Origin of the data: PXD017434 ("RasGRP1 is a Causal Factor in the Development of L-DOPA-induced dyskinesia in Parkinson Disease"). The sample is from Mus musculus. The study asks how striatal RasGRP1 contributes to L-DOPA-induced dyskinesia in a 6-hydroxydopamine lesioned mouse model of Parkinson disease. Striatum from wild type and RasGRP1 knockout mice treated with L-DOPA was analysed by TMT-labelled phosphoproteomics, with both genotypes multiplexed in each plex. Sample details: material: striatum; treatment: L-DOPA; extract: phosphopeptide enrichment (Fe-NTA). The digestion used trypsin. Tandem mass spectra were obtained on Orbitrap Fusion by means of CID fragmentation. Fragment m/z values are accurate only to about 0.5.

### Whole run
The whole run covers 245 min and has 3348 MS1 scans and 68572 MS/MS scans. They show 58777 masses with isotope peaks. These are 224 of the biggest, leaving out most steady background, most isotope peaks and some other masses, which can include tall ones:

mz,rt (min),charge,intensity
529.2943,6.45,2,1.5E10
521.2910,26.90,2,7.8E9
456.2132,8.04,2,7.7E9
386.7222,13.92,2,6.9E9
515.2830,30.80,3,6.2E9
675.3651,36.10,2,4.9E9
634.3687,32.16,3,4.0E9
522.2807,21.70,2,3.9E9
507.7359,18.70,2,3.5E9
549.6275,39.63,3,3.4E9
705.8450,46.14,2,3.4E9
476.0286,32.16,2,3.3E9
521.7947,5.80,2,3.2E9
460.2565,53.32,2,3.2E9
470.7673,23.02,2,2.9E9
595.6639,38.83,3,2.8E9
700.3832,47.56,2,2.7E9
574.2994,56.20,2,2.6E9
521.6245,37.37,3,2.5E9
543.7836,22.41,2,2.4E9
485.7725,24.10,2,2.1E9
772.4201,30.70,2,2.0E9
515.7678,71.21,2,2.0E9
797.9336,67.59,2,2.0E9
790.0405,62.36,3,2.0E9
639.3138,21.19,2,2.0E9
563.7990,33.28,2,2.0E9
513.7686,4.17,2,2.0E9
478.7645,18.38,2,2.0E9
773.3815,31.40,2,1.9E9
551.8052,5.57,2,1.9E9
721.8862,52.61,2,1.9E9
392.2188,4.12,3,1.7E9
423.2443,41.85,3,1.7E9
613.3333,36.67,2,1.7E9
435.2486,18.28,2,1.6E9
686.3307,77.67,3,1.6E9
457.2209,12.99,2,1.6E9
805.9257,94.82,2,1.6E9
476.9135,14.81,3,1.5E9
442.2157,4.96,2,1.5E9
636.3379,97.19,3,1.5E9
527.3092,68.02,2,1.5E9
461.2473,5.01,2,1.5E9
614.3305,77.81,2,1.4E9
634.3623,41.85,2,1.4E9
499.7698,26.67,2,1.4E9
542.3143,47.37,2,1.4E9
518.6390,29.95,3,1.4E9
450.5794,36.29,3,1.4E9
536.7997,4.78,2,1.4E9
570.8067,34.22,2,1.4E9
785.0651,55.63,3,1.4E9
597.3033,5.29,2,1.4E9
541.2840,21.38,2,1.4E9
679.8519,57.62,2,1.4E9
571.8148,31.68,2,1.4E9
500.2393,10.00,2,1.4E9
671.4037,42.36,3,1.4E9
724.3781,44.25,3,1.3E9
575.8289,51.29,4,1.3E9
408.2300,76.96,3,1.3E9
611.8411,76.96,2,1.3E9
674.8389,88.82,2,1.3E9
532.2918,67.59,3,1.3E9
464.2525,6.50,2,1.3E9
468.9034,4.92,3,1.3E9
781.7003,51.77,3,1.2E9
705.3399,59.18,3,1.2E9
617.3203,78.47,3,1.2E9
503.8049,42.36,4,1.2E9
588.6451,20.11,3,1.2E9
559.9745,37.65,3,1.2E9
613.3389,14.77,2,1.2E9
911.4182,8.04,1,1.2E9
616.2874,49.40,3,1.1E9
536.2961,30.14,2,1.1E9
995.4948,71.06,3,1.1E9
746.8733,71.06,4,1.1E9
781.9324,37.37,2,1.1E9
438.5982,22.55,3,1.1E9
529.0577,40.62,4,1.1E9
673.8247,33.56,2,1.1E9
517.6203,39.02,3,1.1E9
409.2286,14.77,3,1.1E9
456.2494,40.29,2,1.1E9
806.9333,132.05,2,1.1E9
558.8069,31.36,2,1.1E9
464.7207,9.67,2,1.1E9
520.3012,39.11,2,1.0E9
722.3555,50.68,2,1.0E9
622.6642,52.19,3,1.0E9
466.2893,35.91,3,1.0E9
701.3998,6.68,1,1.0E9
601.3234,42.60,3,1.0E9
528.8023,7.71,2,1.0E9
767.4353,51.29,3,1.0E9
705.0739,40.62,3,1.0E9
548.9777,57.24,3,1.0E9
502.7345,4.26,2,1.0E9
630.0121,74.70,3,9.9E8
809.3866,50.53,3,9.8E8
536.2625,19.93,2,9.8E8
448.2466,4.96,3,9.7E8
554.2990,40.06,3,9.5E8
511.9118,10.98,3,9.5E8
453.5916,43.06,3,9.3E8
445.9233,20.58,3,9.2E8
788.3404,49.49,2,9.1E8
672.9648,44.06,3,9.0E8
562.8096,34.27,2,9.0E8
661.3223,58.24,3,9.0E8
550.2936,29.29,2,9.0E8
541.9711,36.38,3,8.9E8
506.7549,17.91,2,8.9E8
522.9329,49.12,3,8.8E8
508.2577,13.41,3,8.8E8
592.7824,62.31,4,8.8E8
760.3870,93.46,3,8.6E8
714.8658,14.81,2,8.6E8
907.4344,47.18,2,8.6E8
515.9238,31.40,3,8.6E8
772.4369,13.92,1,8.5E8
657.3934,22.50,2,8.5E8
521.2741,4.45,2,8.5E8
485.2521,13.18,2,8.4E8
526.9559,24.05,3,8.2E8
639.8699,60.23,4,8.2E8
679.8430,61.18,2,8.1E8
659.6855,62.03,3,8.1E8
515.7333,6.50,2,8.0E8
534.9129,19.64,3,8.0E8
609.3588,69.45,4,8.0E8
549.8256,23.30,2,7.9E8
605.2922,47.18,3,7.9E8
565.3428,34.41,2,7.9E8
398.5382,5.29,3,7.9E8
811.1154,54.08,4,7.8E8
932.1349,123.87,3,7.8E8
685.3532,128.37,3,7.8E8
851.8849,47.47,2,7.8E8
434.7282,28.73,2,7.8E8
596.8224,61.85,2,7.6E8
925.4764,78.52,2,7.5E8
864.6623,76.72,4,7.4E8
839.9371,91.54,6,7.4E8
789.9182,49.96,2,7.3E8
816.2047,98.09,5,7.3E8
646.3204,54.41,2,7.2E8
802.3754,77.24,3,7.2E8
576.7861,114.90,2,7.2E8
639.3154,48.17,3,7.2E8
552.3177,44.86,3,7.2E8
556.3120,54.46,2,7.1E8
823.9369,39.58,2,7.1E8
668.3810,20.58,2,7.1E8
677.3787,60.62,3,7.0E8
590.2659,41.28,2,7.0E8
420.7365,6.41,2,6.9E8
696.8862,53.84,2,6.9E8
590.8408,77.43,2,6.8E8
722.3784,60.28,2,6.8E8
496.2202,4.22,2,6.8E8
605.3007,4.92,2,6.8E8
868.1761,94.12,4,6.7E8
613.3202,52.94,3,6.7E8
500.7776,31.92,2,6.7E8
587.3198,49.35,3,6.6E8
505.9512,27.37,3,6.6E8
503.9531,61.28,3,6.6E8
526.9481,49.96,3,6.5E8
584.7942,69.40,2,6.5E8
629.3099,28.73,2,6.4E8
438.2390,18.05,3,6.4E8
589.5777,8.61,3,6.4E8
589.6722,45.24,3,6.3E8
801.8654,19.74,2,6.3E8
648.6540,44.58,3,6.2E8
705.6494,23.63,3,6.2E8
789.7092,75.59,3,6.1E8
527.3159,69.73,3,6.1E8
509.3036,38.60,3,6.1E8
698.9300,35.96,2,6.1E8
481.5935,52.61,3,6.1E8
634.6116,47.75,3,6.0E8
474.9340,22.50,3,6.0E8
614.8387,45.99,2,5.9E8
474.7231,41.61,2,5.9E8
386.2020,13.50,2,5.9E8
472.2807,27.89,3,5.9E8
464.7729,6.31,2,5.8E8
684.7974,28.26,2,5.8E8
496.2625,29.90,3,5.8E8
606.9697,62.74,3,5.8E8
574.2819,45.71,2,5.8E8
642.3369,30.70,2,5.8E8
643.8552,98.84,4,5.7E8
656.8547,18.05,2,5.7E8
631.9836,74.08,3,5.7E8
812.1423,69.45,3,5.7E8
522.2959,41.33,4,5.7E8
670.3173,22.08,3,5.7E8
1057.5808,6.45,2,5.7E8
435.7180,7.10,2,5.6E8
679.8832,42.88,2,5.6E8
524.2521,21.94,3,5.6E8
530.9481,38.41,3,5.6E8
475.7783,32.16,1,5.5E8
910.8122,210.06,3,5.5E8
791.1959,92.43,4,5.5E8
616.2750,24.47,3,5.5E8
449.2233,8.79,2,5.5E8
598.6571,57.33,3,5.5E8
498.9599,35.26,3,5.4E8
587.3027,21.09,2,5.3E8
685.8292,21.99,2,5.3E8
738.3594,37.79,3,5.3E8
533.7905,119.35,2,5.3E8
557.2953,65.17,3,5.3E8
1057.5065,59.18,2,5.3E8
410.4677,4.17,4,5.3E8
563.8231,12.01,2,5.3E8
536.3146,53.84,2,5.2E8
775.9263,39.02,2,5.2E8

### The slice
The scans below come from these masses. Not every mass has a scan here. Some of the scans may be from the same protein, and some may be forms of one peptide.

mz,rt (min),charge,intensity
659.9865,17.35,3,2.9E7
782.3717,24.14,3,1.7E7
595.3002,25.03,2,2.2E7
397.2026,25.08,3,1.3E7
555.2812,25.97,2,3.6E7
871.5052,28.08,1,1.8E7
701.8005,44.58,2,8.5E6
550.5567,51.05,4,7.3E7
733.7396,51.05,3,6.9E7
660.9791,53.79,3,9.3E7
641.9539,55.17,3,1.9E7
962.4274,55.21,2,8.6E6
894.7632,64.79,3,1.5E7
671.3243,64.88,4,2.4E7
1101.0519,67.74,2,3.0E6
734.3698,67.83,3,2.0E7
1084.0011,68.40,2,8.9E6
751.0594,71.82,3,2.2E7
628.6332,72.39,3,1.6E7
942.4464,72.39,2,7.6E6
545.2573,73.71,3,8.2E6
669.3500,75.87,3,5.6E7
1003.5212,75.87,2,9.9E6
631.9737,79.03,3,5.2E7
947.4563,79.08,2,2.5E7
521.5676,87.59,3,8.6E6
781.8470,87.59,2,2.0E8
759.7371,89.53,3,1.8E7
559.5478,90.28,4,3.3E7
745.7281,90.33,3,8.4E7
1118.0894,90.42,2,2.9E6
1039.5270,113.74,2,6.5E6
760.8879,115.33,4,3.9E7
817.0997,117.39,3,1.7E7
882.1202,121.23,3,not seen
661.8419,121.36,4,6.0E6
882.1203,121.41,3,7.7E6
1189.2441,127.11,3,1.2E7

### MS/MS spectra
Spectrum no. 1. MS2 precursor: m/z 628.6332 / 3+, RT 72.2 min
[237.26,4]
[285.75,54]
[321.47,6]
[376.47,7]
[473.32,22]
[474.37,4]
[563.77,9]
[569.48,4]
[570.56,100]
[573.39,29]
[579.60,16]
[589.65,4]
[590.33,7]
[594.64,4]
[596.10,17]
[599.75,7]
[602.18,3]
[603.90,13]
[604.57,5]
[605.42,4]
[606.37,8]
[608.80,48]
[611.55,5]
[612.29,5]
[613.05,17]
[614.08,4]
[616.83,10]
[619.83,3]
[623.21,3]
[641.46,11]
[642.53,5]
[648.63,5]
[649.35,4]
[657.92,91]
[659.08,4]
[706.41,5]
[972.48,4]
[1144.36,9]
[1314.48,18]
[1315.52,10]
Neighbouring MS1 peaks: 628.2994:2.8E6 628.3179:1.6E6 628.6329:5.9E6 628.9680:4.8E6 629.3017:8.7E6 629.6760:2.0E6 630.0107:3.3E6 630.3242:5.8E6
Annotation: 570.56 y(3) | 657.92 b(10)++ | 285.75 y(3)++ | 608.80 b(10)-H3PO4++ | 473.32 y(2) | 1314.48 b(10) | 613.05 y(10)++ or b(9)-H2O++ | 596.10 precursor-H3PO4+++ | 641.46 y(4) | 1315.52 b(10) 13C | 563.77 b(8)-H2O++ | 1144.36 b(8) | 376.47 y(1) | 321.47 y(4)++ | 604.57 y(10)-H2O++ | 642.53 y(4) 13C | 237.26 y(2)++ | 972.48 b(6) | 474.37 y(2) 13C
Rank 1: [TMT6plex]-DM[Oxidation]S[Phospho]PSEGDVAPPK[TMT6plex]
Match probability: 0.80
Other contenders: [TMT6plex]-DM[Oxidation]SPS[Phospho]EGDVAPPK[TMT6plex], 0.15
Localization is not certain.
Protein: Capping protein inhibiting regulator of actin like (Cracdl, E9Q3M9)

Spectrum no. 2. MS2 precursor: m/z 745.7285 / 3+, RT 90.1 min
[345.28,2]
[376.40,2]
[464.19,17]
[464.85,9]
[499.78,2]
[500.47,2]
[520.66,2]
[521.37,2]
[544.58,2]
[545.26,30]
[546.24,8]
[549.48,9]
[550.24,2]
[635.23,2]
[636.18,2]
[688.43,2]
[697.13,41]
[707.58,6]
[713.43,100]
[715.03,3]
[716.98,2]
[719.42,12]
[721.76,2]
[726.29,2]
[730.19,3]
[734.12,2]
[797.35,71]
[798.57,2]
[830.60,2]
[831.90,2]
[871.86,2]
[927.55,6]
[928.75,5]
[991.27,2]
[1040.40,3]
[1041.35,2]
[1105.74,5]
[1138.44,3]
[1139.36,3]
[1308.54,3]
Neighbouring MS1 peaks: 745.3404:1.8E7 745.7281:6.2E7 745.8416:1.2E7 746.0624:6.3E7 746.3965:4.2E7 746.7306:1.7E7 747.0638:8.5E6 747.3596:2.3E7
Annotation: 713.43 precursor-H3PO4+++ | 797.35 y(11)++ | 545.26 b(3)-H3PO4 | 464.19 y(4)++ | 549.48 y(6)++ | 546.24 b(3)-H3PO4 13C | 927.55 y(4) | 1308.54 b(10) | 1040.40 b(8)-H3PO4 | 1138.44 b(8) | 345.28 b(1) | 830.60 y(3) | 1041.35 b(8)-H3PO4 13C
Rank 1: [TMT6plex]-DMS[Phospho]PPEGDVAPPK[TMT6plex]K[TMT6plex]
Match probability: 0.99
Other contenders: n/a
Protein: Capping protein inhibiting regulator of actin like (Cracdl, E9Q3M9)

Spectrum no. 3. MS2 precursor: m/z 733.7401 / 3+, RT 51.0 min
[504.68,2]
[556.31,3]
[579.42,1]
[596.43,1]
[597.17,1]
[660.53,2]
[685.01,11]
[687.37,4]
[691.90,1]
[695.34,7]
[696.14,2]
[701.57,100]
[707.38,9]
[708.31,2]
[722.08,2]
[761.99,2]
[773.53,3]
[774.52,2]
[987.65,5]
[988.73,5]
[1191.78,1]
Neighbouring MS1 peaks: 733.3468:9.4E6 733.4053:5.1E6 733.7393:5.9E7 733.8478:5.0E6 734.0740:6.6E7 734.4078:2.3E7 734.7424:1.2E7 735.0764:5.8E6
Annotation: 701.57 precursor-H3PO4+++ | 773.53 y(12)++ | 556.31 b(3)-H3PO4 | 1191.78 y(9)
Rank 1: [TMT6plex]-TRS[Phospho]PEQPGTK[TMT6plex]PPLPR
Match probability: 0.80
Other contenders: [TMT6plex]-T[Phospho]RSPEQPGTK[TMT6plex]PPLPR, 0.10
Localization is not certain.
Protein: Capping protein inhibiting regulator of actin like (Cracdl, E9Q3M9)

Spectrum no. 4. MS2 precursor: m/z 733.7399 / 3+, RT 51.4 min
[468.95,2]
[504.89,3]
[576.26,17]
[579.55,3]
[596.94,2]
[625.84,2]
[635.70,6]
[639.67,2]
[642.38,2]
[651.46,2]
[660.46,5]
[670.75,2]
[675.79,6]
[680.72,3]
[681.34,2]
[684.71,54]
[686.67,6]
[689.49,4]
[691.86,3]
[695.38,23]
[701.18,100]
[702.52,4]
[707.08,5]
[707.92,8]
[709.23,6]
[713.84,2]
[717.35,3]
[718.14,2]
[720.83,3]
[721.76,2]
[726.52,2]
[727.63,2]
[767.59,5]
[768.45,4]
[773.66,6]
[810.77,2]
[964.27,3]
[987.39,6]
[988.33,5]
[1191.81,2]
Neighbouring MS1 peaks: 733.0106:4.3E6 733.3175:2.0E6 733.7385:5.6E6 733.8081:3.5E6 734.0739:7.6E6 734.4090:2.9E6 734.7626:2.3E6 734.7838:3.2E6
Annotation: 701.18 precursor-H3PO4+++ | 773.66 y(12)++ | 660.46 y(10)++ | 579.55 y(5) | 964.27 b(14)-H3PO4++ | 1191.81 y(9)
Rank 1: [TMT6plex]-TRS[Phospho]PEQPGTK[TMT6plex]PPLPR
Match probability: 0.85
Other contenders: [TMT6plex]-T[Phospho]RSPEQPGTK[TMT6plex]PPLPR, 0.05
Localization is not certain.
Protein: Capping protein inhibiting regulator of actin like (Cracdl, E9Q3M9)

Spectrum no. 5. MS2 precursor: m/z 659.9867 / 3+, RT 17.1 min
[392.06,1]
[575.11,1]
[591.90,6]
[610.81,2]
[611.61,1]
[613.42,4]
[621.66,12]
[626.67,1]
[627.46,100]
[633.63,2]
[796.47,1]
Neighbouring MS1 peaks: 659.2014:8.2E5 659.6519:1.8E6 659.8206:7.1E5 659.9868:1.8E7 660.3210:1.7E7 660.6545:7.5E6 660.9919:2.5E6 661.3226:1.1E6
Annotation: 591.90 y(12)++
Rank 1: [TMT6plex]-AGS[Phospho]RDAAQERPSGPGGR
Match probability: 0.60
Other contenders: n/a
Protein: MAP6 domain-containing protein 1 (Map6d1, Q14BB9), if the peptide is right

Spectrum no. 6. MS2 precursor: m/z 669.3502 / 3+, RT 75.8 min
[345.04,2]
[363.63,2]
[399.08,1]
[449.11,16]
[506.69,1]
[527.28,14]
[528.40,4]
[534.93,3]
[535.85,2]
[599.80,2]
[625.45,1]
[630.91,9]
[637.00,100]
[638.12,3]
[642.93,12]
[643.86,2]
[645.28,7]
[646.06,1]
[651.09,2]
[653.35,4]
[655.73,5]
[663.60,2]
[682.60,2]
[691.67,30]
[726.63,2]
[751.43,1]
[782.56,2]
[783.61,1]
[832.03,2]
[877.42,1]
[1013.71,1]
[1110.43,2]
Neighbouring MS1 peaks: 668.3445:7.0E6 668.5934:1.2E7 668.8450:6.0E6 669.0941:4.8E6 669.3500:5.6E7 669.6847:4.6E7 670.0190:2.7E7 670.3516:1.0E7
Annotation: 637.00 precursor-H3PO4+++ | 691.67 y(11)++ | 449.11 b(7)-H3PO4++ or y(6)++ | 527.28 b(3)-H3PO4 | 642.93 y(10)++ | 528.40 b(3)-H3PO4 13C | 534.93 y(8)++ | 363.63 y(4)++ | 345.04 b(1) | 682.60 y(11)-H2O++ | 782.56 y(13)-H3PO4++ | 1110.43 b(8)
Rank 1: [TMT6plex]-DLS[Phospho]PSEGDVAPPK[TMT6plex]R
Match probability: 0.98
Other contenders: n/a
Protein: Capping protein inhibiting regulator of actin like (Cracdl, E9Q3M9)

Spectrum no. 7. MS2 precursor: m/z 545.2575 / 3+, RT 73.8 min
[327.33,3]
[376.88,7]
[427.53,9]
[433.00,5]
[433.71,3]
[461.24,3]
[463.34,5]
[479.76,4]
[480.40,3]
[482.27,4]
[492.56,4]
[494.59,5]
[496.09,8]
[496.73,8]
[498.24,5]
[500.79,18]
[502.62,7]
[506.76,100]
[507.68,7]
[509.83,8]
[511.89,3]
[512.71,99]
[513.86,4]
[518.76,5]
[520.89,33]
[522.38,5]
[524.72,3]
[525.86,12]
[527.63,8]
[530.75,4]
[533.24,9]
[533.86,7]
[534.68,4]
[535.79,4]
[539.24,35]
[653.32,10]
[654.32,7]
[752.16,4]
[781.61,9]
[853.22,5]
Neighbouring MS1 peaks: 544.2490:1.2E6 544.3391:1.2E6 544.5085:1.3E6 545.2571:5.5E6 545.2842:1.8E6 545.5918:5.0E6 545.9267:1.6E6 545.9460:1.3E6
Annotation: 512.71 precursor-H3PO4+++ | 539.24 precursor-H2O+++ | 653.32 b(3) | 781.61 b(4) | 427.53 y(7)++
Rank 1: [TMT6plex]-YLFQTGSS[Phospho]HER
Match probability: 0.80
Other contenders: [TMT6plex]-YLFQTGS[Phospho]SHER, 0.15
Localization is not certain.
Protein: Nesprin-1 (Syne1, Q6ZWR6)

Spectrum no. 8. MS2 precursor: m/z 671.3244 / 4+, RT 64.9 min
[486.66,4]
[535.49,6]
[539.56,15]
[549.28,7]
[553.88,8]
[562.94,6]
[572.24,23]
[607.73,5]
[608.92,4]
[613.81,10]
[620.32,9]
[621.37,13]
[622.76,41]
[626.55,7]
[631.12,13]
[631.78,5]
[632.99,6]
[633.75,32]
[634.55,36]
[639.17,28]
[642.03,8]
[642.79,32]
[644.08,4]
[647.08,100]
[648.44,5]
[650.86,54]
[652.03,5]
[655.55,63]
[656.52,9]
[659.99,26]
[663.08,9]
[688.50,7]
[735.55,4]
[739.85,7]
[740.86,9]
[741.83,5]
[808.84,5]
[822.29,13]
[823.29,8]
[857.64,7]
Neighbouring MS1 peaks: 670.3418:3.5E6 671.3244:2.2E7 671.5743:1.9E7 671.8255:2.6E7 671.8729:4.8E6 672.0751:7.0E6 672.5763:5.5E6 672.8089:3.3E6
Annotation: 647.08 precursor-H3PO4++++ | 633.75 b(10)-H3PO4++ | 659.99 y(12)++ | 572.24 b(13)+++ | 822.29 y(8) | 620.32 y(6) | 823.29 y(8) 13C | 553.88 y(10)++ | 739.85 b(12)-H3PO4++ | 549.28 y(5)
Rank 1: [TMT6plex]-ILVSSSRPQS[Phospho]PDHM[Oxidation]SDASISSR
Match probability: 0.45
Other contenders: [TMT6plex]-ILVSSS[Phospho]RPQSPDHM[Oxidation]SDASISSR, 0.25; [TMT6plex]-ILVSS[Phospho]SRPQSPDHM[Oxidation]SDASISSR, 0.20; [TMT6plex]-ILVS[Phospho]SSRPQSPDHM[Oxidation]SDASISSR, 0.10
Localization is not certain.
Protein: Capping protein inhibiting regulator of actin like (Cracdl, E9Q3M9)

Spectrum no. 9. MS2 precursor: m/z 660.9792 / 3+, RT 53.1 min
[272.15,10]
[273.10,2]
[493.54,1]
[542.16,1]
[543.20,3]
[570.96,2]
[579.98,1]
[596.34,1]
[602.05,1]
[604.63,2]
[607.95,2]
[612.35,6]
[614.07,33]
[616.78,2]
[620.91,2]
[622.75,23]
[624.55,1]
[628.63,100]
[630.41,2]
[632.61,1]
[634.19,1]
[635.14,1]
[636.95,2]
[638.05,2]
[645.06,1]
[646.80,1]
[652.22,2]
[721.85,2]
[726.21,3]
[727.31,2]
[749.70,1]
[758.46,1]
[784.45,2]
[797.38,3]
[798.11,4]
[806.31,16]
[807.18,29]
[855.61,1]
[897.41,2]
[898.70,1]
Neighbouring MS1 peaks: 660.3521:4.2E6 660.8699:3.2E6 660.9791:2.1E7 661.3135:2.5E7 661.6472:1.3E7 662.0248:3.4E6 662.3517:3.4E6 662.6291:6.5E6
Annotation: nothing assigned
Rank 1: no reliable match

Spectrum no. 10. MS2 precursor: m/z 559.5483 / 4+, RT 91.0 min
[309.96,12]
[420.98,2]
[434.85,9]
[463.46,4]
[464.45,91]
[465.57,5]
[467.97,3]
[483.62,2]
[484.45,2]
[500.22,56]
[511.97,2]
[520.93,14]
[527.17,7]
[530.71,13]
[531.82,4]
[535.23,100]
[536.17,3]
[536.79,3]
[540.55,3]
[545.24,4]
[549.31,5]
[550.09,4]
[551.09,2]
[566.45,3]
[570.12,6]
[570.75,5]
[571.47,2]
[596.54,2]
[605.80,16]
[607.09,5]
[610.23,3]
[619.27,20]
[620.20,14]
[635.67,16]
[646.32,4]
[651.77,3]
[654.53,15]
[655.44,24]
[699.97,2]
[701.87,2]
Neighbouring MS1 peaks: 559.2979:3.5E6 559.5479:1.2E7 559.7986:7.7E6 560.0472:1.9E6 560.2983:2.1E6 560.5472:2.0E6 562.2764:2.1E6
Annotation: 535.23 precursor-H3PO4++++ | 464.45 y(4)++ | 500.22 y(5)++ | 619.27 b(9)++ | 605.80 b(10)-H3PO4++ | 635.67 y(8)++ | 654.53 b(11)-H3PO4++ | 520.93 b(8)-H3PO4++ | 434.85 b(6)-H3PO4++ | 545.24 b(3)-H3PO4 | 699.97 y(9)++
Rank 1: [TMT6plex]-DMS[Phospho]PPEGDVAPPK[TMT6plex]K[TMT6plex]
Match probability: 0.99
Other contenders: n/a
Protein: Capping protein inhibiting regulator of actin like (Cracdl, E9Q3M9)

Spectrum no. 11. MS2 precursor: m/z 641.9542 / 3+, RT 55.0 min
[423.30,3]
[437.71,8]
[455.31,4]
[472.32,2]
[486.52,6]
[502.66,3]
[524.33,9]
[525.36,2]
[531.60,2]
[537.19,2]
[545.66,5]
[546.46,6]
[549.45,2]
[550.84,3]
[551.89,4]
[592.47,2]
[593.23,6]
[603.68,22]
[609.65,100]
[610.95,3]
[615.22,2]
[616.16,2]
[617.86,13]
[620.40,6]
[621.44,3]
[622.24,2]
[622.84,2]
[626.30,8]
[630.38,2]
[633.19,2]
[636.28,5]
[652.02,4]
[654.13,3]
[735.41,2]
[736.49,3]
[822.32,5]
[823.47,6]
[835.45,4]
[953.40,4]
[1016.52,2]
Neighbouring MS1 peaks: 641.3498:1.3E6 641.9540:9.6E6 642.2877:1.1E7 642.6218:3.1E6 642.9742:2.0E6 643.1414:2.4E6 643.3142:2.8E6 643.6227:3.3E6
Annotation: 609.65 precursor-H3PO4+++ | 603.68 b(9)-H3PO4++ or y(11)++ | 524.33 b(3)-H3PO4 | 620.40 y(6) | 546.46 b(8)-H3PO4++ | 822.32 y(8) | 455.31 b(2) | 652.02 y(12)++ | 551.89 b(7)++ | 736.49 b(5)-H3PO4 | 502.66 b(7)-H3PO4++ | 549.45 y(5) | 525.36 b(3)-H3PO4 13C
Rank 1: [TMT6plex]-PQS[Phospho]PDHMSDASISSR
Match probability: 0.99
Other contenders: n/a
Protein: Capping protein inhibiting regulator of actin like (Cracdl, E9Q3M9)

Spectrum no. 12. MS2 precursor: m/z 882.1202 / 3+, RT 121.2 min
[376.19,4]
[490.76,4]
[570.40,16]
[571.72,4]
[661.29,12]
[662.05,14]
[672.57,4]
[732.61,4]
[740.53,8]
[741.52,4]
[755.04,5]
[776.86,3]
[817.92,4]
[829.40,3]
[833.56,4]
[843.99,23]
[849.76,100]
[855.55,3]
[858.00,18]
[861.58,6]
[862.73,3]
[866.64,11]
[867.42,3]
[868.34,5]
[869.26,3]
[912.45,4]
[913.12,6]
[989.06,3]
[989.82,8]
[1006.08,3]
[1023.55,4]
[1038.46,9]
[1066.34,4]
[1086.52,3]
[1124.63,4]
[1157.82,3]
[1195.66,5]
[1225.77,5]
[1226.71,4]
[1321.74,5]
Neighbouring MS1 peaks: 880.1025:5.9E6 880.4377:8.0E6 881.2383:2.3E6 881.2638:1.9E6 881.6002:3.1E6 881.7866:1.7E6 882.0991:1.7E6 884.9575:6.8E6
Annotation: 849.76 precursor-H3PO4+++ | 858.00 b(13)-H2O++ | 570.40 y(3) | 661.29 b(10)-H3PO4++ | 866.64 b(13)++ | 1038.46 b(17)++ | 740.53 y(5) | 1225.77 y(10) | 868.34 b(6) | 1321.74 b(10)-H3PO4 | 741.52 y(5) 13C | 376.19 y(1) | 1226.71 y(10) 13C | 1023.55 y(8)-H2O | 817.92 b(13)-H3PO4++ | 912.45 y(7) | 855.55 y(6) | 989.06 b(17)-H3PO4++ | 869.26 b(6) 13C
Rank 1: [TMT6plex]-IMAPPERDLS[Phospho]PSEGDVAPPK[TMT6plex]
Match probability: 0.90
Other contenders: n/a
Protein: Capping protein inhibiting regulator of actin like (Cracdl, E9Q3M9)

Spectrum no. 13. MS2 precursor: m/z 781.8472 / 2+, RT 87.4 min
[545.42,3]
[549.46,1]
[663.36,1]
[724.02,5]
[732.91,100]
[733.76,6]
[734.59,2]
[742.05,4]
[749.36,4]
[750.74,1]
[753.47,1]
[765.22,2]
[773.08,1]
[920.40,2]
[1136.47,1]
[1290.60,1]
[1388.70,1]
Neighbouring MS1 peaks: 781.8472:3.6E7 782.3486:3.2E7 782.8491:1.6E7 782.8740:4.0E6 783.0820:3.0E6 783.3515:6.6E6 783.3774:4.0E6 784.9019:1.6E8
Annotation: 732.91 precursor-H3PO4++ | 545.42 b(3)-H3PO4 | 920.40 y(7) | 1388.70 b(9) | 753.47 b(4)-H2O | 1290.60 b(9)-H3PO4 | 1136.47 y(9)-H3PO4
Rank 1: [TMT6plex]-VFS[Phospho]QENVC[Carbamidomethyl]DR
Match probability: 0.99
Other contenders: n/a
Protein: Capping protein inhibiting regulator of actin like (Cracdl, E9Q3M9)

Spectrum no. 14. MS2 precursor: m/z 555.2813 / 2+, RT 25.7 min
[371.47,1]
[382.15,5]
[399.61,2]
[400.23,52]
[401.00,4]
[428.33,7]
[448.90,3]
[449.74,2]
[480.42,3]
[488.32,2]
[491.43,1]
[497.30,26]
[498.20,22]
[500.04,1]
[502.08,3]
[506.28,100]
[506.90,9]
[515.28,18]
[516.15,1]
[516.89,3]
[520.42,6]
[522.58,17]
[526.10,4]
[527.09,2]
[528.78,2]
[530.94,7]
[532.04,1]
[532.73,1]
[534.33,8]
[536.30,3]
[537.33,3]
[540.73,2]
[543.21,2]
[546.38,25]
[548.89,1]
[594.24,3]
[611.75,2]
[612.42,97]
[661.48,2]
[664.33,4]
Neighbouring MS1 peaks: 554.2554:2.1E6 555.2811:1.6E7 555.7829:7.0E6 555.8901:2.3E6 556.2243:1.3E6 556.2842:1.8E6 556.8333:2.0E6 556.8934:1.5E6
Annotation: 506.28 precursor-H3PO4++ | 612.42 y(6) | 400.23 b(2)-H3PO4 | 497.30 b(3)-H3PO4 | 546.38 precursor-H2O++ | 515.28 y(5) | 428.33 y(4) | 664.33 b(4)-H2O | 516.15 y(5) 13C
Rank 1: [TMT6plex]-ST[Phospho]PSGPVR
Match probability: 0.75
Other contenders: [TMT6plex]-S[Phospho]TPSGPVR, 0.20
Localization is not certain.
Protein: RNA binding motif protein, X-linked-like-1 (Rbmxl1, Q91VM5)

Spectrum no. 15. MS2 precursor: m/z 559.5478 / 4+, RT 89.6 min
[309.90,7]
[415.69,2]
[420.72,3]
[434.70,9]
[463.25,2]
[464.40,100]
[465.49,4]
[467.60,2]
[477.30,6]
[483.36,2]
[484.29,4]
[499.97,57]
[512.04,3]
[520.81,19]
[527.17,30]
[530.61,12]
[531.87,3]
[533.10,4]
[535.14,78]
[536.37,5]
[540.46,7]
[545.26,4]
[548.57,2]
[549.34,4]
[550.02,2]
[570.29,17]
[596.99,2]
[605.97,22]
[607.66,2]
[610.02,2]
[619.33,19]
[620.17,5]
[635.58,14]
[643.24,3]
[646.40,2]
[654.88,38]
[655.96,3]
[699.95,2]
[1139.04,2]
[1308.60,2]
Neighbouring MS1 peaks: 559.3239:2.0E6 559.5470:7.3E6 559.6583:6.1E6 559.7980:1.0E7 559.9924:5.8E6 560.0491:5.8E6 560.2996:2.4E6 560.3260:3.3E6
The same neutral mass as scan 2, at another charge. Shared peaks include that scan's b(10), y(4)++ and y(6)++.
Annotation: 464.40 y(4)++ | 535.14 precursor-H3PO4++++ | 499.97 y(5)++ | 654.88 b(10)++ | 605.97 b(10)-H3PO4++ | 619.33 b(9)++ | 520.81 b(8)-H3PO4++ | 635.58 y(8)++ | 434.70 b(6)-H3PO4++ | 549.34 y(6)++ | 545.26 b(3)-H3PO4 | 531.87 y(11)+++ | 643.24 b(3) | 699.95 y(9)++ | 463.25 b(7)-H3PO4++ | 1308.60 b(10)
Rank 1: [TMT6plex]-DMS[Phospho]PPEGDVAPPK[TMT6plex]K[TMT6plex]
Match probability: 0.99
Other contenders: n/a
Protein: Capping protein inhibiting regulator of actin like (Cracdl, E9Q3M9)

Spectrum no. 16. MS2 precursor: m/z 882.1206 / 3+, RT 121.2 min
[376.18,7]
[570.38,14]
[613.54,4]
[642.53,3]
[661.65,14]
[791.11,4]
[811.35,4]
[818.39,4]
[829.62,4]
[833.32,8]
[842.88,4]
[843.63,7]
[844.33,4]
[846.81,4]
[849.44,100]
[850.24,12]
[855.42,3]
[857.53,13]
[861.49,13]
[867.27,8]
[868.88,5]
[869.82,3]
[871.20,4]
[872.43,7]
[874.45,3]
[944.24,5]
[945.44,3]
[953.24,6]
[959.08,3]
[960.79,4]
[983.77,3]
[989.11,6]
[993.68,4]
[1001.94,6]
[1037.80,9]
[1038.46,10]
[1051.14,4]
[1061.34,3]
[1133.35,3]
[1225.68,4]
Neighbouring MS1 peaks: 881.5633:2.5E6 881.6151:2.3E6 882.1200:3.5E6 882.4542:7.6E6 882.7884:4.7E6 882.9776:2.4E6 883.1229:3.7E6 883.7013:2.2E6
Same precursor as scan 12 and at about the same time. Recurring here: that scan's b(17)++, y(1), y(3), y(6) and y(10).
Annotation: 849.44 precursor-H3PO4+++ | 661.65 b(10)-H3PO4++ | 570.38 y(3) | 1038.46 b(17)++ | 867.27 b(13)++ | 376.18 y(1) | 989.11 b(17)-H3PO4++ | 1225.68 y(10) | 846.81 b(14)-H3PO4++ | 613.54 y(10)++ | 855.42 y(6) | 642.53 b(4)
Rank 1: [TMT6plex]-IMAPPERDLS[Phospho]PSEGDVAPPK[TMT6plex]
Match probability: 0.90
Other contenders: n/a
Protein: Capping protein inhibiting regulator of actin like (Cracdl, E9Q3M9)

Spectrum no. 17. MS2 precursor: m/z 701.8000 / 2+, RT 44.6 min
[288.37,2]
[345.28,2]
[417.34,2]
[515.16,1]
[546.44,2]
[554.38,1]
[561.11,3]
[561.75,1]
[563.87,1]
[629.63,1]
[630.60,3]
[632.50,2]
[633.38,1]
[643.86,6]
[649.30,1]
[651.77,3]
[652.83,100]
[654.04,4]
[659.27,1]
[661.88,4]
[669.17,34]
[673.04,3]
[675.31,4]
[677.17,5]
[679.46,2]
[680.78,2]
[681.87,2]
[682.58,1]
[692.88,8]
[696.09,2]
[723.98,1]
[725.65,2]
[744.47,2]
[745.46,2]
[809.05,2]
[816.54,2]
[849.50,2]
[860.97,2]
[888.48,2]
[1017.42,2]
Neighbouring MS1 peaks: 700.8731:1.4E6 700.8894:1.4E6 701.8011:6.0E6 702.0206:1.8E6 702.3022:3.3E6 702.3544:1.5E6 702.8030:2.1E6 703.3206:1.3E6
Annotation: 652.83 precursor-H3PO4++ | 692.88 precursor-H2O++ | 675.31 y(5) | 630.60 b(4)-H3PO4 | 561.11 b(3) | 888.48 b(6)-H3PO4 | 288.37 y(2) | 1017.42 b(7)-H3PO4 | 744.47 y(6)-H3PO4
Rank 1: [TMT6plex]-DTDS[Phospho]EEEIR
Match probability: 0.75
Other contenders: n/a
Protein: Calmodulin-1 (Calm1, P0DP26) (or a close relative), if the peptide is right

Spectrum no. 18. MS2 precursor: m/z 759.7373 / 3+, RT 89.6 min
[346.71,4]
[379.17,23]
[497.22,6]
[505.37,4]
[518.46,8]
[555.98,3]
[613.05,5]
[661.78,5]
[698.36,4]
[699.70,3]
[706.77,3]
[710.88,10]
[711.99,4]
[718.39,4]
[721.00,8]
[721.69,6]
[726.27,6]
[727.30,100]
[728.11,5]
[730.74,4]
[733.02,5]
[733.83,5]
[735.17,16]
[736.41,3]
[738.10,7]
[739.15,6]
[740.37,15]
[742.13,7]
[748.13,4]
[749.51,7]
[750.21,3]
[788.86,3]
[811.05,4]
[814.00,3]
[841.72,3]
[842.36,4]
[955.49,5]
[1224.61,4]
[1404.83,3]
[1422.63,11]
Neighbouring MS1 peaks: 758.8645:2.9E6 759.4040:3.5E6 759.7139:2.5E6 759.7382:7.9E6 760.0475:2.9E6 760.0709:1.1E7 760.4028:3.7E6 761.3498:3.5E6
Annotation: 379.17 b(3)-H3PO4++ | 1422.63 y(11) | 661.78 b(8)++ | 718.39 b(9)++ | 842.36 y(5)
Rank 1: [TMT6plex]-SK[TMT6plex]T[Phospho]PTGPDLDTSYK[TMT6plex]
Match probability: 0.70
Other contenders: [TMT6plex]-S[Phospho]K[TMT6plex]TPTGPDLDTSYK[TMT6plex], 0.20
Localization is not certain.
Protein: Nesprin-1 (Syne1, Q6ZWR6)

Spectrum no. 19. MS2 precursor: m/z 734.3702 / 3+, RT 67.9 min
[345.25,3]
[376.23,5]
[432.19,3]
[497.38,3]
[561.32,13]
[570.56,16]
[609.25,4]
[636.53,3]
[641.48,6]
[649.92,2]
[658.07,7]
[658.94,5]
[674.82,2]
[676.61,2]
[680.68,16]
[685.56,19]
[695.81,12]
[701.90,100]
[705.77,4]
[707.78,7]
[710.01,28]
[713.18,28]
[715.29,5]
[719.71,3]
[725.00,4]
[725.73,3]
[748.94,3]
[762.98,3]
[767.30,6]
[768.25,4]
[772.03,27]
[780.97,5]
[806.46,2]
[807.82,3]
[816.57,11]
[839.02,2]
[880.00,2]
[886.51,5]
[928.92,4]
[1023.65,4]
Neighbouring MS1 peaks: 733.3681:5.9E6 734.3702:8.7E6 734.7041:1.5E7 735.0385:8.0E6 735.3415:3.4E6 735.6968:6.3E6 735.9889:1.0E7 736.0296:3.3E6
Annotation: 701.90 precursor-H3PO4+++ | 772.03 y(10)++ or b(9)-H2O++ | 570.56 y(3) | 561.32 b(3)-H3PO4 | 816.57 b(10)++ | 767.30 b(10)-H3PO4++ | 641.48 y(4) | 376.23 y(1) | 886.51 y(6) | 780.97 b(9)++ | 928.92 y(12)++ | 609.25 b(7)-H3PO4++ | 345.25 b(1) | 806.46 y(11)-H3PO4++ | 880.00 y(12)-H3PO4++
Rank 1: [TMT6plex]-DM[Oxidation]S[Phospho]PSK[TMT6plex]DNMAPPK[TMT6plex]
Match probability: 0.85
Other contenders: [TMT6plex]-DM[Oxidation]SPS[Phospho]K[TMT6plex]DNMAPPK[TMT6plex], 0.10
Localization is not certain.
Protein: Capping protein inhibiting regulator of actin like (Cracdl, E9Q3M9)

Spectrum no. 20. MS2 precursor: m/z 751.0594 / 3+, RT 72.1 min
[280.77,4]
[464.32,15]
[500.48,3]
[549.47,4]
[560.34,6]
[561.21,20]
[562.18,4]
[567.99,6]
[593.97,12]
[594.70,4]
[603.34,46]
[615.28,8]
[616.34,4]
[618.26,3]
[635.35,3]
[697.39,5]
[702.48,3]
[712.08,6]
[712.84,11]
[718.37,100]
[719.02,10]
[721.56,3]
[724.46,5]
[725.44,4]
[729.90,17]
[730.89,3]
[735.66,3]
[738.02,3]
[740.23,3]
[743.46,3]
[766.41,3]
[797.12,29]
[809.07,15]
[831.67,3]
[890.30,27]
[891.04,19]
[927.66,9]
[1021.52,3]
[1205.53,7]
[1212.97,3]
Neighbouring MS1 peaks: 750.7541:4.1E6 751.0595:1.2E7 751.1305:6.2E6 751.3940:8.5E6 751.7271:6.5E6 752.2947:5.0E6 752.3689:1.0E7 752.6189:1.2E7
Against scan 2, this peptide measures about 15.99 Da heavier. Recurring here: that scan's y(4), y(6)++ and y(11)++.
Annotation: 718.37 precursor-H3PO4+++ | 797.12 y(11)++ | 561.21 b(3)-H3PO4 | 464.32 a(2) or y(4)++ | 927.66 y(4) | 549.47 y(6)++ | 562.18 b(3)-H3PO4 13C | 1212.97 y(7) | 635.35 y(8)++ | 702.48 b(11)-H2O++ | 618.26 b(9)-H2O++ | 831.67 y(12)-H3PO4++
Rank 1: [TMT6plex]-DM[Oxidation]S[Phospho]PPEGDVAPPK[TMT6plex]K[TMT6plex]
Match probability: 0.90
Other contenders: n/a
Protein: Capping protein inhibiting regulator of actin like (Cracdl, E9Q3M9)

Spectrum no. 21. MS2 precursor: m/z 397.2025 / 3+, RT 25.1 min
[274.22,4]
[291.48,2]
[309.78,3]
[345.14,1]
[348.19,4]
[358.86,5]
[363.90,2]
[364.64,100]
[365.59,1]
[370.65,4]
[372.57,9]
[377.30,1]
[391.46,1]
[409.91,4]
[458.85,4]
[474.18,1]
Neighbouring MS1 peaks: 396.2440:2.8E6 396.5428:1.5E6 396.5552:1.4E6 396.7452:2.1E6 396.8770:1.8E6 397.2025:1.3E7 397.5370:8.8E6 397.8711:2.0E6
Annotation: 364.64 precursor-H3PO4+++ | 358.86 b(3)++ | 458.85 b(5)++ | 409.91 b(5)-H3PO4++ | 274.22 y(2) | 309.78 b(3)-H3PO4++
Rank 1: [TMT6plex]-RYS[Phospho]AEVR
Match probability: 0.95
Other contenders: n/a
Protein: Capping protein inhibiting regulator of actin like (Cracdl, E9Q3M9)

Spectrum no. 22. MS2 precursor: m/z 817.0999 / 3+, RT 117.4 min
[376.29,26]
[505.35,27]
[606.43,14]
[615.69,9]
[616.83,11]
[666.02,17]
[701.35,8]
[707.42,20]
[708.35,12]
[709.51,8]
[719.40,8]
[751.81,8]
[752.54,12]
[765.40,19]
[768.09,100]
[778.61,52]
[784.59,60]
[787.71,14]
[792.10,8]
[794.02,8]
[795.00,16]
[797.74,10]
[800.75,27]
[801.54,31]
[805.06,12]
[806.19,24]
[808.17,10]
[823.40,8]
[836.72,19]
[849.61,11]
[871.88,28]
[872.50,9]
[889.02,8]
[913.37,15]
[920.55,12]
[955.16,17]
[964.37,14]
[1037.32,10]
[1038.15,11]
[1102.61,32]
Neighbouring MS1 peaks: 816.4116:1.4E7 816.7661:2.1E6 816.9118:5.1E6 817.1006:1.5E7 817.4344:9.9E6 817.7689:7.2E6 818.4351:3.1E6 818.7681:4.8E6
Annotation: 784.59 precursor-H3PO4+++ | 778.61 y(5) | 1102.61 y(9)-NH3 | 871.88 b(15)++ | 505.35 y(2) | 376.29 y(1) | 707.42 y(4) | 765.40 b(12)++ | 836.72 b(14)++ | 666.02 b(10)++ | 606.43 y(3) | 787.71 b(14)-H3PO4++ | 920.55 y(7) | 708.35 y(4) 13C | 616.83 b(10)-H3PO4++ | 849.61 y(6) | 701.35 b(11)++ | 792.10 b(13)-H2O++ | 751.81 b(13)-H3PO4++ | 823.40 b(15)-H3PO4++
Rank 1: [TMT6plex]-GISLS[Phospho]HQNLAAQAAATTEK[TMT6plex]
Match probability: 0.65
Other contenders: [TMT6plex]-GIS[Phospho]LSHQNLAAQAAATTEK[TMT6plex], 0.35
Localization is not certain.
Protein: a variant or close relative of Capping protein inhibiting regulator of actin like (Cracdl, E9Q3M9)

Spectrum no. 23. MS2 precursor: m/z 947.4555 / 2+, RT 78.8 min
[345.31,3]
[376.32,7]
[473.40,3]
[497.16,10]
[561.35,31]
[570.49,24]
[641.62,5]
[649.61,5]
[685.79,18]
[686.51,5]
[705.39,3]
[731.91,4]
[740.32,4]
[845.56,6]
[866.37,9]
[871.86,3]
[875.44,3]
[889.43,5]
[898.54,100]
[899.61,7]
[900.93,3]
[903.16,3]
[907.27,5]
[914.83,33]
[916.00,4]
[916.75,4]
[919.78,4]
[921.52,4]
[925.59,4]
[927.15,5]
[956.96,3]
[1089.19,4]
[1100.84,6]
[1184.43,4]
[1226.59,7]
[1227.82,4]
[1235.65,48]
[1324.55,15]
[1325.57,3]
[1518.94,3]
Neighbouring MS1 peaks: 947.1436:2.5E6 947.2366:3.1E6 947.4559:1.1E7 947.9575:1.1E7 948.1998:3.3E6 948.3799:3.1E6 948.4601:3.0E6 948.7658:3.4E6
Annotation: 898.54 precursor-H3PO4++ | 1235.65 y(10) | 561.35 b(3)-H3PO4 | 570.49 y(3) | 1324.55 b(10) | 376.32 y(1) | 1226.59 b(10)-H3PO4 | 641.62 y(4) | 740.32 y(5) | 345.31 b(1) | 1325.57 b(10) 13C | 473.40 y(2)
Rank 1: [TMT6plex]-DM[Oxidation]S[Phospho]PPEGDVAPPK[TMT6plex]
Match probability: 0.99
Other contenders: n/a
Protein: Capping protein inhibiting regulator of actin like (Cracdl, E9Q3M9)

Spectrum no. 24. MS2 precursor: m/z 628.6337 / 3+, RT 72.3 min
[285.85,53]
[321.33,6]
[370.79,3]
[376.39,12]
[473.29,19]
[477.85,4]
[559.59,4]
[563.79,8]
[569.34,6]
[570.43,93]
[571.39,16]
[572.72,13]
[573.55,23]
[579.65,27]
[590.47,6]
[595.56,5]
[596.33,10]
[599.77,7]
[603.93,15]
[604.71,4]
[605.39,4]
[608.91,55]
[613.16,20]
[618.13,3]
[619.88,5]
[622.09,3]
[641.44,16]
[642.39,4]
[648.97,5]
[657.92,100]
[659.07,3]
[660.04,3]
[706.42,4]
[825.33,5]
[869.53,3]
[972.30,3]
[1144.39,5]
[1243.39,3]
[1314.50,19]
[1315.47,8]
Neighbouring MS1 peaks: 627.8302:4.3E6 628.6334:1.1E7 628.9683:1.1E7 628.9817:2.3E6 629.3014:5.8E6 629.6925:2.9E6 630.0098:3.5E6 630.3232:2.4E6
Annotation: 657.92 b(10)++ | 570.43 y(3) | 608.91 b(10)-H3PO4++ | 285.85 y(3)++ | 573.55 b(9)-H3PO4++ | 613.16 y(10)++ or b(9)-H2O++ | 1314.50 b(10) | 473.29 y(2) | 641.44 y(4) | 571.39 y(3) 13C | 572.72 b(8)++ | 376.39 y(1) | 596.33 precursor-H3PO4+++ | 1315.47 b(10) 13C | 563.79 b(8)-H2O++ | 321.33 y(4)++ | 1144.39 b(8) | 825.33 b(5)-H2O | 648.97 b(10)-H2O++ | 477.85 b(6)-H2O++ | 642.39 y(4) 13C | 1243.39 b(9) | 972.30 b(6) | 370.79 y(5)++
Rank 1: [TMT6plex]-DM[Oxidation]S[Phospho]PSEGDVAPPK[TMT6plex]
Match probability: 0.90
Other contenders: [TMT6plex]-DM[Oxidation]SPS[Phospho]EGDVAPPK[TMT6plex], 0.10
Localization is not certain.
Protein: Capping protein inhibiting regulator of actin like (Cracdl, E9Q3M9)

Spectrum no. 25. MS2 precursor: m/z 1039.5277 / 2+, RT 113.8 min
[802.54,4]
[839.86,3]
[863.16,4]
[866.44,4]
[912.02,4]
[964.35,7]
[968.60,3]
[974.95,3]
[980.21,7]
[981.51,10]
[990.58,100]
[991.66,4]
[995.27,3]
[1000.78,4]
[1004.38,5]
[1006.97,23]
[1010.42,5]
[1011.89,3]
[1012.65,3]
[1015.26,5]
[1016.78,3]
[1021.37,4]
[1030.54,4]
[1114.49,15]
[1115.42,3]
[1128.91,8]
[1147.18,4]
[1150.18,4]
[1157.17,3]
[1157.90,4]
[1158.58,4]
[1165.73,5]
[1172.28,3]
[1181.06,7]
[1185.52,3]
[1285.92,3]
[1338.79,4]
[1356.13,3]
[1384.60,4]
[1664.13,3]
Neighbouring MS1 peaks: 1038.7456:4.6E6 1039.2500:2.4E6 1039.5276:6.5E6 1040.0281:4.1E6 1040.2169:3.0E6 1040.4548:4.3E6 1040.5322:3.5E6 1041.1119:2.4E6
Annotation: 990.58 precursor-H3PO4++ | 1114.49 y(11) | 964.35 b(7) | 866.44 b(7)-H3PO4 | 1030.54 precursor-H2O++ | 1384.60 y(14) | 1158.58 b(9)-NH3 | 802.54 y(8) | 1115.42 y(11) 13C
Rank 1: [TMT6plex]-S[Phospho]PSLGNVPNTPASTISAR
Match probability: 0.45
Other contenders: [TMT6plex]-SPS[Phospho]LGNVPNTPASTISAR, 0.10
Localization is not certain.
Protein: Centrosomal protein of 170 kDa protein B (Cep170b, Q80U49), if the peptide is right

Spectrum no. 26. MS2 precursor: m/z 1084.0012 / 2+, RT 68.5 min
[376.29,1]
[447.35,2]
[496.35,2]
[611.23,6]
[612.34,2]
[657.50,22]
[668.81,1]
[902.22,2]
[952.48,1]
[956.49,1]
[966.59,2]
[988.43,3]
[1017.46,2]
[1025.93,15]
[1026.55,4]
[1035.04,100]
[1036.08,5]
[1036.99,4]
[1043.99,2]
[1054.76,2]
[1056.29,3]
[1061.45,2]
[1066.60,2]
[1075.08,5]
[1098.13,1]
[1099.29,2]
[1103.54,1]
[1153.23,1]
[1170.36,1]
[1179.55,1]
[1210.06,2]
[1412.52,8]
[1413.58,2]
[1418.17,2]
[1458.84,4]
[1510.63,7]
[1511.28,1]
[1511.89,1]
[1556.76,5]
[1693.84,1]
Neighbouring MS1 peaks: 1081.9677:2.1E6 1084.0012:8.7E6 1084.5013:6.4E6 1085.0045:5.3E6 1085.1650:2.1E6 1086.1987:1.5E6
Annotation: 1035.04 precursor-H3PO4++ | 657.50 y(4) | 1412.52 b(11)-H3PO4 | 1510.63 b(11) | 611.23 b(3) | 1075.08 precursor-H2O++ | 1556.76 y(12) | 1458.84 y(12)-H3PO4 | 447.35 y(2) | 1413.58 b(11)-H3PO4 13C | 612.34 b(3) 13C | 496.35 b(2) | 966.59 b(7)-H3PO4 | 376.29 y(1) | 1693.84 b(14)-H3PO4
Rank 1: [TMT6plex]-HEDGTQS[Phospho]DSEDPLAK[TMT6plex]
Match probability: 0.55
Other contenders: [TMT6plex]-HEDGT[Phospho]QSDSEDPLAK[TMT6plex], 0.45
Localization is not certain.
Protein: Centrosomal protein of 170 kDa protein B (Cep170b, Q80U49)

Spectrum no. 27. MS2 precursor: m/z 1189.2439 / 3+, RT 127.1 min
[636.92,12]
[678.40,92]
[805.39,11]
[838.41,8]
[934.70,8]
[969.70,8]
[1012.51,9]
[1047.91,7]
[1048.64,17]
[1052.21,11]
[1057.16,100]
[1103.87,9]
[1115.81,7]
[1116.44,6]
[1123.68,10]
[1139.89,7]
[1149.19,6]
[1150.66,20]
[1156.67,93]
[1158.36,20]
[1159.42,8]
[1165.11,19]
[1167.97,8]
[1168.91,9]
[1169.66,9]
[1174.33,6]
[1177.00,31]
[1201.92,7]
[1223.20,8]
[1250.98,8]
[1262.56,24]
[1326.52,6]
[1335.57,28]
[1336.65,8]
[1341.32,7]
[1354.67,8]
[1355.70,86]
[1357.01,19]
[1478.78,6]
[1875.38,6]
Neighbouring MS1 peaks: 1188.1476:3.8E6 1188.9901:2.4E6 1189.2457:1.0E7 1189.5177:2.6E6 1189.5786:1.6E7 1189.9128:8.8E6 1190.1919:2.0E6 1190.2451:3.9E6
Annotation: 1057.16 y(19)++ | 1156.67 precursor-H3PO4+++ | 678.40 b(9)-H3PO4++ | 1355.70 b(9)-H3PO4 | 1262.56 y(11) | 636.92 b(8)++ | 805.39 y(7) | 1103.87 b(17)-H3PO4++ | 1139.89 b(7)-H2O | 1047.91 y(19)-H2O++ | 1478.78 y(13)
Rank 1: [TMT6plex]-DTSLPK[TMT6plex]GDT[Phospho]PPPETITDTNLETPSDTER
Match probability: 0.35
Other contenders: [TMT6plex]-DTS[Phospho]LPK[TMT6plex]GDTPPPETITDTNLETPSDTER, 0.25; [TMT6plex]-DT[Phospho]SLPK[TMT6plex]GDTPPPETITDTNLETPSDTER, 0.10; [TMT6plex]-DTSLPK[TMT6plex]GDTPPPET[Phospho]ITDTNLETPSDTER, 0.10
Localization is not certain.
Protein: Capping protein inhibiting regulator of actin like (Cracdl, E9Q3M9)

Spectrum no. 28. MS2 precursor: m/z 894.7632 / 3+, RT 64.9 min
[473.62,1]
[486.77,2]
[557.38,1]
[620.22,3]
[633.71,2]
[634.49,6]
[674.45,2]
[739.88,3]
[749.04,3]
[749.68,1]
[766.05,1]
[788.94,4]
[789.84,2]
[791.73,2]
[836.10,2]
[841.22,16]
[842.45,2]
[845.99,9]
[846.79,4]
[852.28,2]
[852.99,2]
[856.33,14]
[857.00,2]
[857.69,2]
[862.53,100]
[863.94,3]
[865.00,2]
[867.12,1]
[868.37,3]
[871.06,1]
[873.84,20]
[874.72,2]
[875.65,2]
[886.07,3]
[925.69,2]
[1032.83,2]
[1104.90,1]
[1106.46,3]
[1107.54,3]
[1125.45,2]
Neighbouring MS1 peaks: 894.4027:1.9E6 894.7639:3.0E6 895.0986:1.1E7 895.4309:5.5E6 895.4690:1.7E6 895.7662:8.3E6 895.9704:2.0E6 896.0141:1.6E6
Annotation: 862.53 precursor-H3PO4+++ | 856.33 y(15)++ | 788.94 b(12)++ | 1106.46 y(10) | 739.88 b(12)-H3PO4++ | 620.22 y(6)
Rank 1: [TMT6plex]-ILVSSSRPQS[Phospho]PDHM[Oxidation]SDASISSR
Match probability: 0.75
Other contenders: n/a
Protein: Capping protein inhibiting regulator of actin like (Cracdl, E9Q3M9), if the peptide is right

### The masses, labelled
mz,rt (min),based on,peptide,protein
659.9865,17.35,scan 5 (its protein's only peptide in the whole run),[TMT6plex]-AGS[Phospho]RDAAQERPSGPGGR (uncertain),"Map6d1, if the peptide is right (rests on one peptide)"
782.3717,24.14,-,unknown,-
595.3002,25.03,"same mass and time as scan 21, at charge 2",[TMT6plex]-RYS[Phospho]AEVR,Cracdl
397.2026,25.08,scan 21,[TMT6plex]-RYS[Phospho]AEVR,Cracdl
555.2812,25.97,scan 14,[TMT6plex]-ST[Phospho]PSGPVR (site uncertain),Rbmxl1
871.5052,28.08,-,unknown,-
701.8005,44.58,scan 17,[TMT6plex]-DTDS[Phospho]EEEIR (uncertain),"Calm1 (or a close relative), if the peptide is right"
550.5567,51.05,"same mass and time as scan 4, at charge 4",[TMT6plex]-TRS[Phospho]PEQPGTK[TMT6plex]PPLPR (site uncertain),Cracdl
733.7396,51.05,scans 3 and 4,[TMT6plex]-TRS[Phospho]PEQPGTK[TMT6plex]PPLPR (site uncertain),Cracdl
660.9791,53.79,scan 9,unknown,-
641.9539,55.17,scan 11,[TMT6plex]-PQS[Phospho]PDHMSDASISSR,Cracdl
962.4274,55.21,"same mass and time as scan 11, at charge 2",[TMT6plex]-PQS[Phospho]PDHMSDASISSR,Cracdl
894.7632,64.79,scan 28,[TMT6plex]-ILVSSSRPQS[Phospho]PDHM[Oxidation]SDASISSR (uncertain),"Cracdl, if the peptide is right"
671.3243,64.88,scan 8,[TMT6plex]-ILVSSSRPQS[Phospho]PDHM[Oxidation]SDASISSR (site uncertain),Cracdl
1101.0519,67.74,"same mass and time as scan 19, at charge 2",[TMT6plex]-DM[Oxidation]S[Phospho]PSK[TMT6plex]DNMAPPK[TMT6plex] (site uncertain),Cracdl
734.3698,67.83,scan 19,[TMT6plex]-DM[Oxidation]S[Phospho]PSK[TMT6plex]DNMAPPK[TMT6plex] (site uncertain),Cracdl
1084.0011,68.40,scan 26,[TMT6plex]-HEDGTQS[Phospho]DSEDPLAK[TMT6plex] (site uncertain),Cep170b
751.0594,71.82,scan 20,[TMT6plex]-DM[Oxidation]S[Phospho]PPEGDVAPPK[TMT6plex]K[TMT6plex],Cracdl
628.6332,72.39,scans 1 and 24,[TMT6plex]-DM[Oxidation]S[Phospho]PSEGDVAPPK[TMT6plex] (site uncertain),Cracdl
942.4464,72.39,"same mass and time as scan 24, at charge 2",[TMT6plex]-DM[Oxidation]S[Phospho]PSEGDVAPPK[TMT6plex] (site uncertain),Cracdl
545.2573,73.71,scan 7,[TMT6plex]-YLFQTGSS[Phospho]HER (site uncertain),Syne1
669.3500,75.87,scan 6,[TMT6plex]-DLS[Phospho]PSEGDVAPPK[TMT6plex]R,Cracdl
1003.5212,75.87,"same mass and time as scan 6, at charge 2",[TMT6plex]-DLS[Phospho]PSEGDVAPPK[TMT6plex]R,Cracdl
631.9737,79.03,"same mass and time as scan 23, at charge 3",[TMT6plex]-DM[Oxidation]S[Phospho]PPEGDVAPPK[TMT6plex],Cracdl
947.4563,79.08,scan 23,[TMT6plex]-DM[Oxidation]S[Phospho]PPEGDVAPPK[TMT6plex],Cracdl
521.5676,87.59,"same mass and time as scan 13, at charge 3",[TMT6plex]-VFS[Phospho]QENVC[Carbamidomethyl]DR,Cracdl
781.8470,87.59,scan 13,[TMT6plex]-VFS[Phospho]QENVC[Carbamidomethyl]DR,Cracdl
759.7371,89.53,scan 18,[TMT6plex]-SK[TMT6plex]T[Phospho]PTGPDLDTSYK[TMT6plex] (site uncertain),Syne1
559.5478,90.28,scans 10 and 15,[TMT6plex]-DMS[Phospho]PPEGDVAPPK[TMT6plex]K[TMT6plex],Cracdl
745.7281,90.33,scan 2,[TMT6plex]-DMS[Phospho]PPEGDVAPPK[TMT6plex]K[TMT6plex],Cracdl
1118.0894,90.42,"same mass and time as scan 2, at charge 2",[TMT6plex]-DMS[Phospho]PPEGDVAPPK[TMT6plex]K[TMT6plex],Cracdl
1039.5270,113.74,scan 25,[TMT6plex]-S[Phospho]PSLGNVPNTPASTISAR (only a guess),"Cep170b, if the peptide is right"
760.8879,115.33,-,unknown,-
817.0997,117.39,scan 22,[TMT6plex]-GISLS[Phospho]HQNLAAQAAATTEK[TMT6plex] (site uncertain),a variant or close relative of Cracdl
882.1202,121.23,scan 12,[TMT6plex]-IMAPPERDLS[Phospho]PSEGDVAPPK[TMT6plex],Cracdl
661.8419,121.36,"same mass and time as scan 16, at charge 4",[TMT6plex]-IMAPPERDLS[Phospho]PSEGDVAPPK[TMT6plex],Cracdl
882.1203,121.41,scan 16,[TMT6plex]-IMAPPERDLS[Phospho]PSEGDVAPPK[TMT6plex],Cracdl
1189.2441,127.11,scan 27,[TMT6plex]-DTSLPK[TMT6plex]GDT[Phospho]PPPETITDTNLETPSDTER (site uncertain),Cracdl

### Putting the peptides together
- Scans 1, 2, 3, 4, 6, 8, 10, 11, 12, 13, 15, 16, 19, 20, 21, 22, 23, 24 and 27: 13 peptides of Capping protein inhibiting regulator of actin like (Cracdl, E9Q3M9) or of its close relatives. Scan 28 may belong here too.
- Scans 7 and 18: 2 peptides of Nesprin-1 (Syne1, Q6ZWR6). These scans cover residues 1353-1363 and 8361-8374 of its 8799 residues.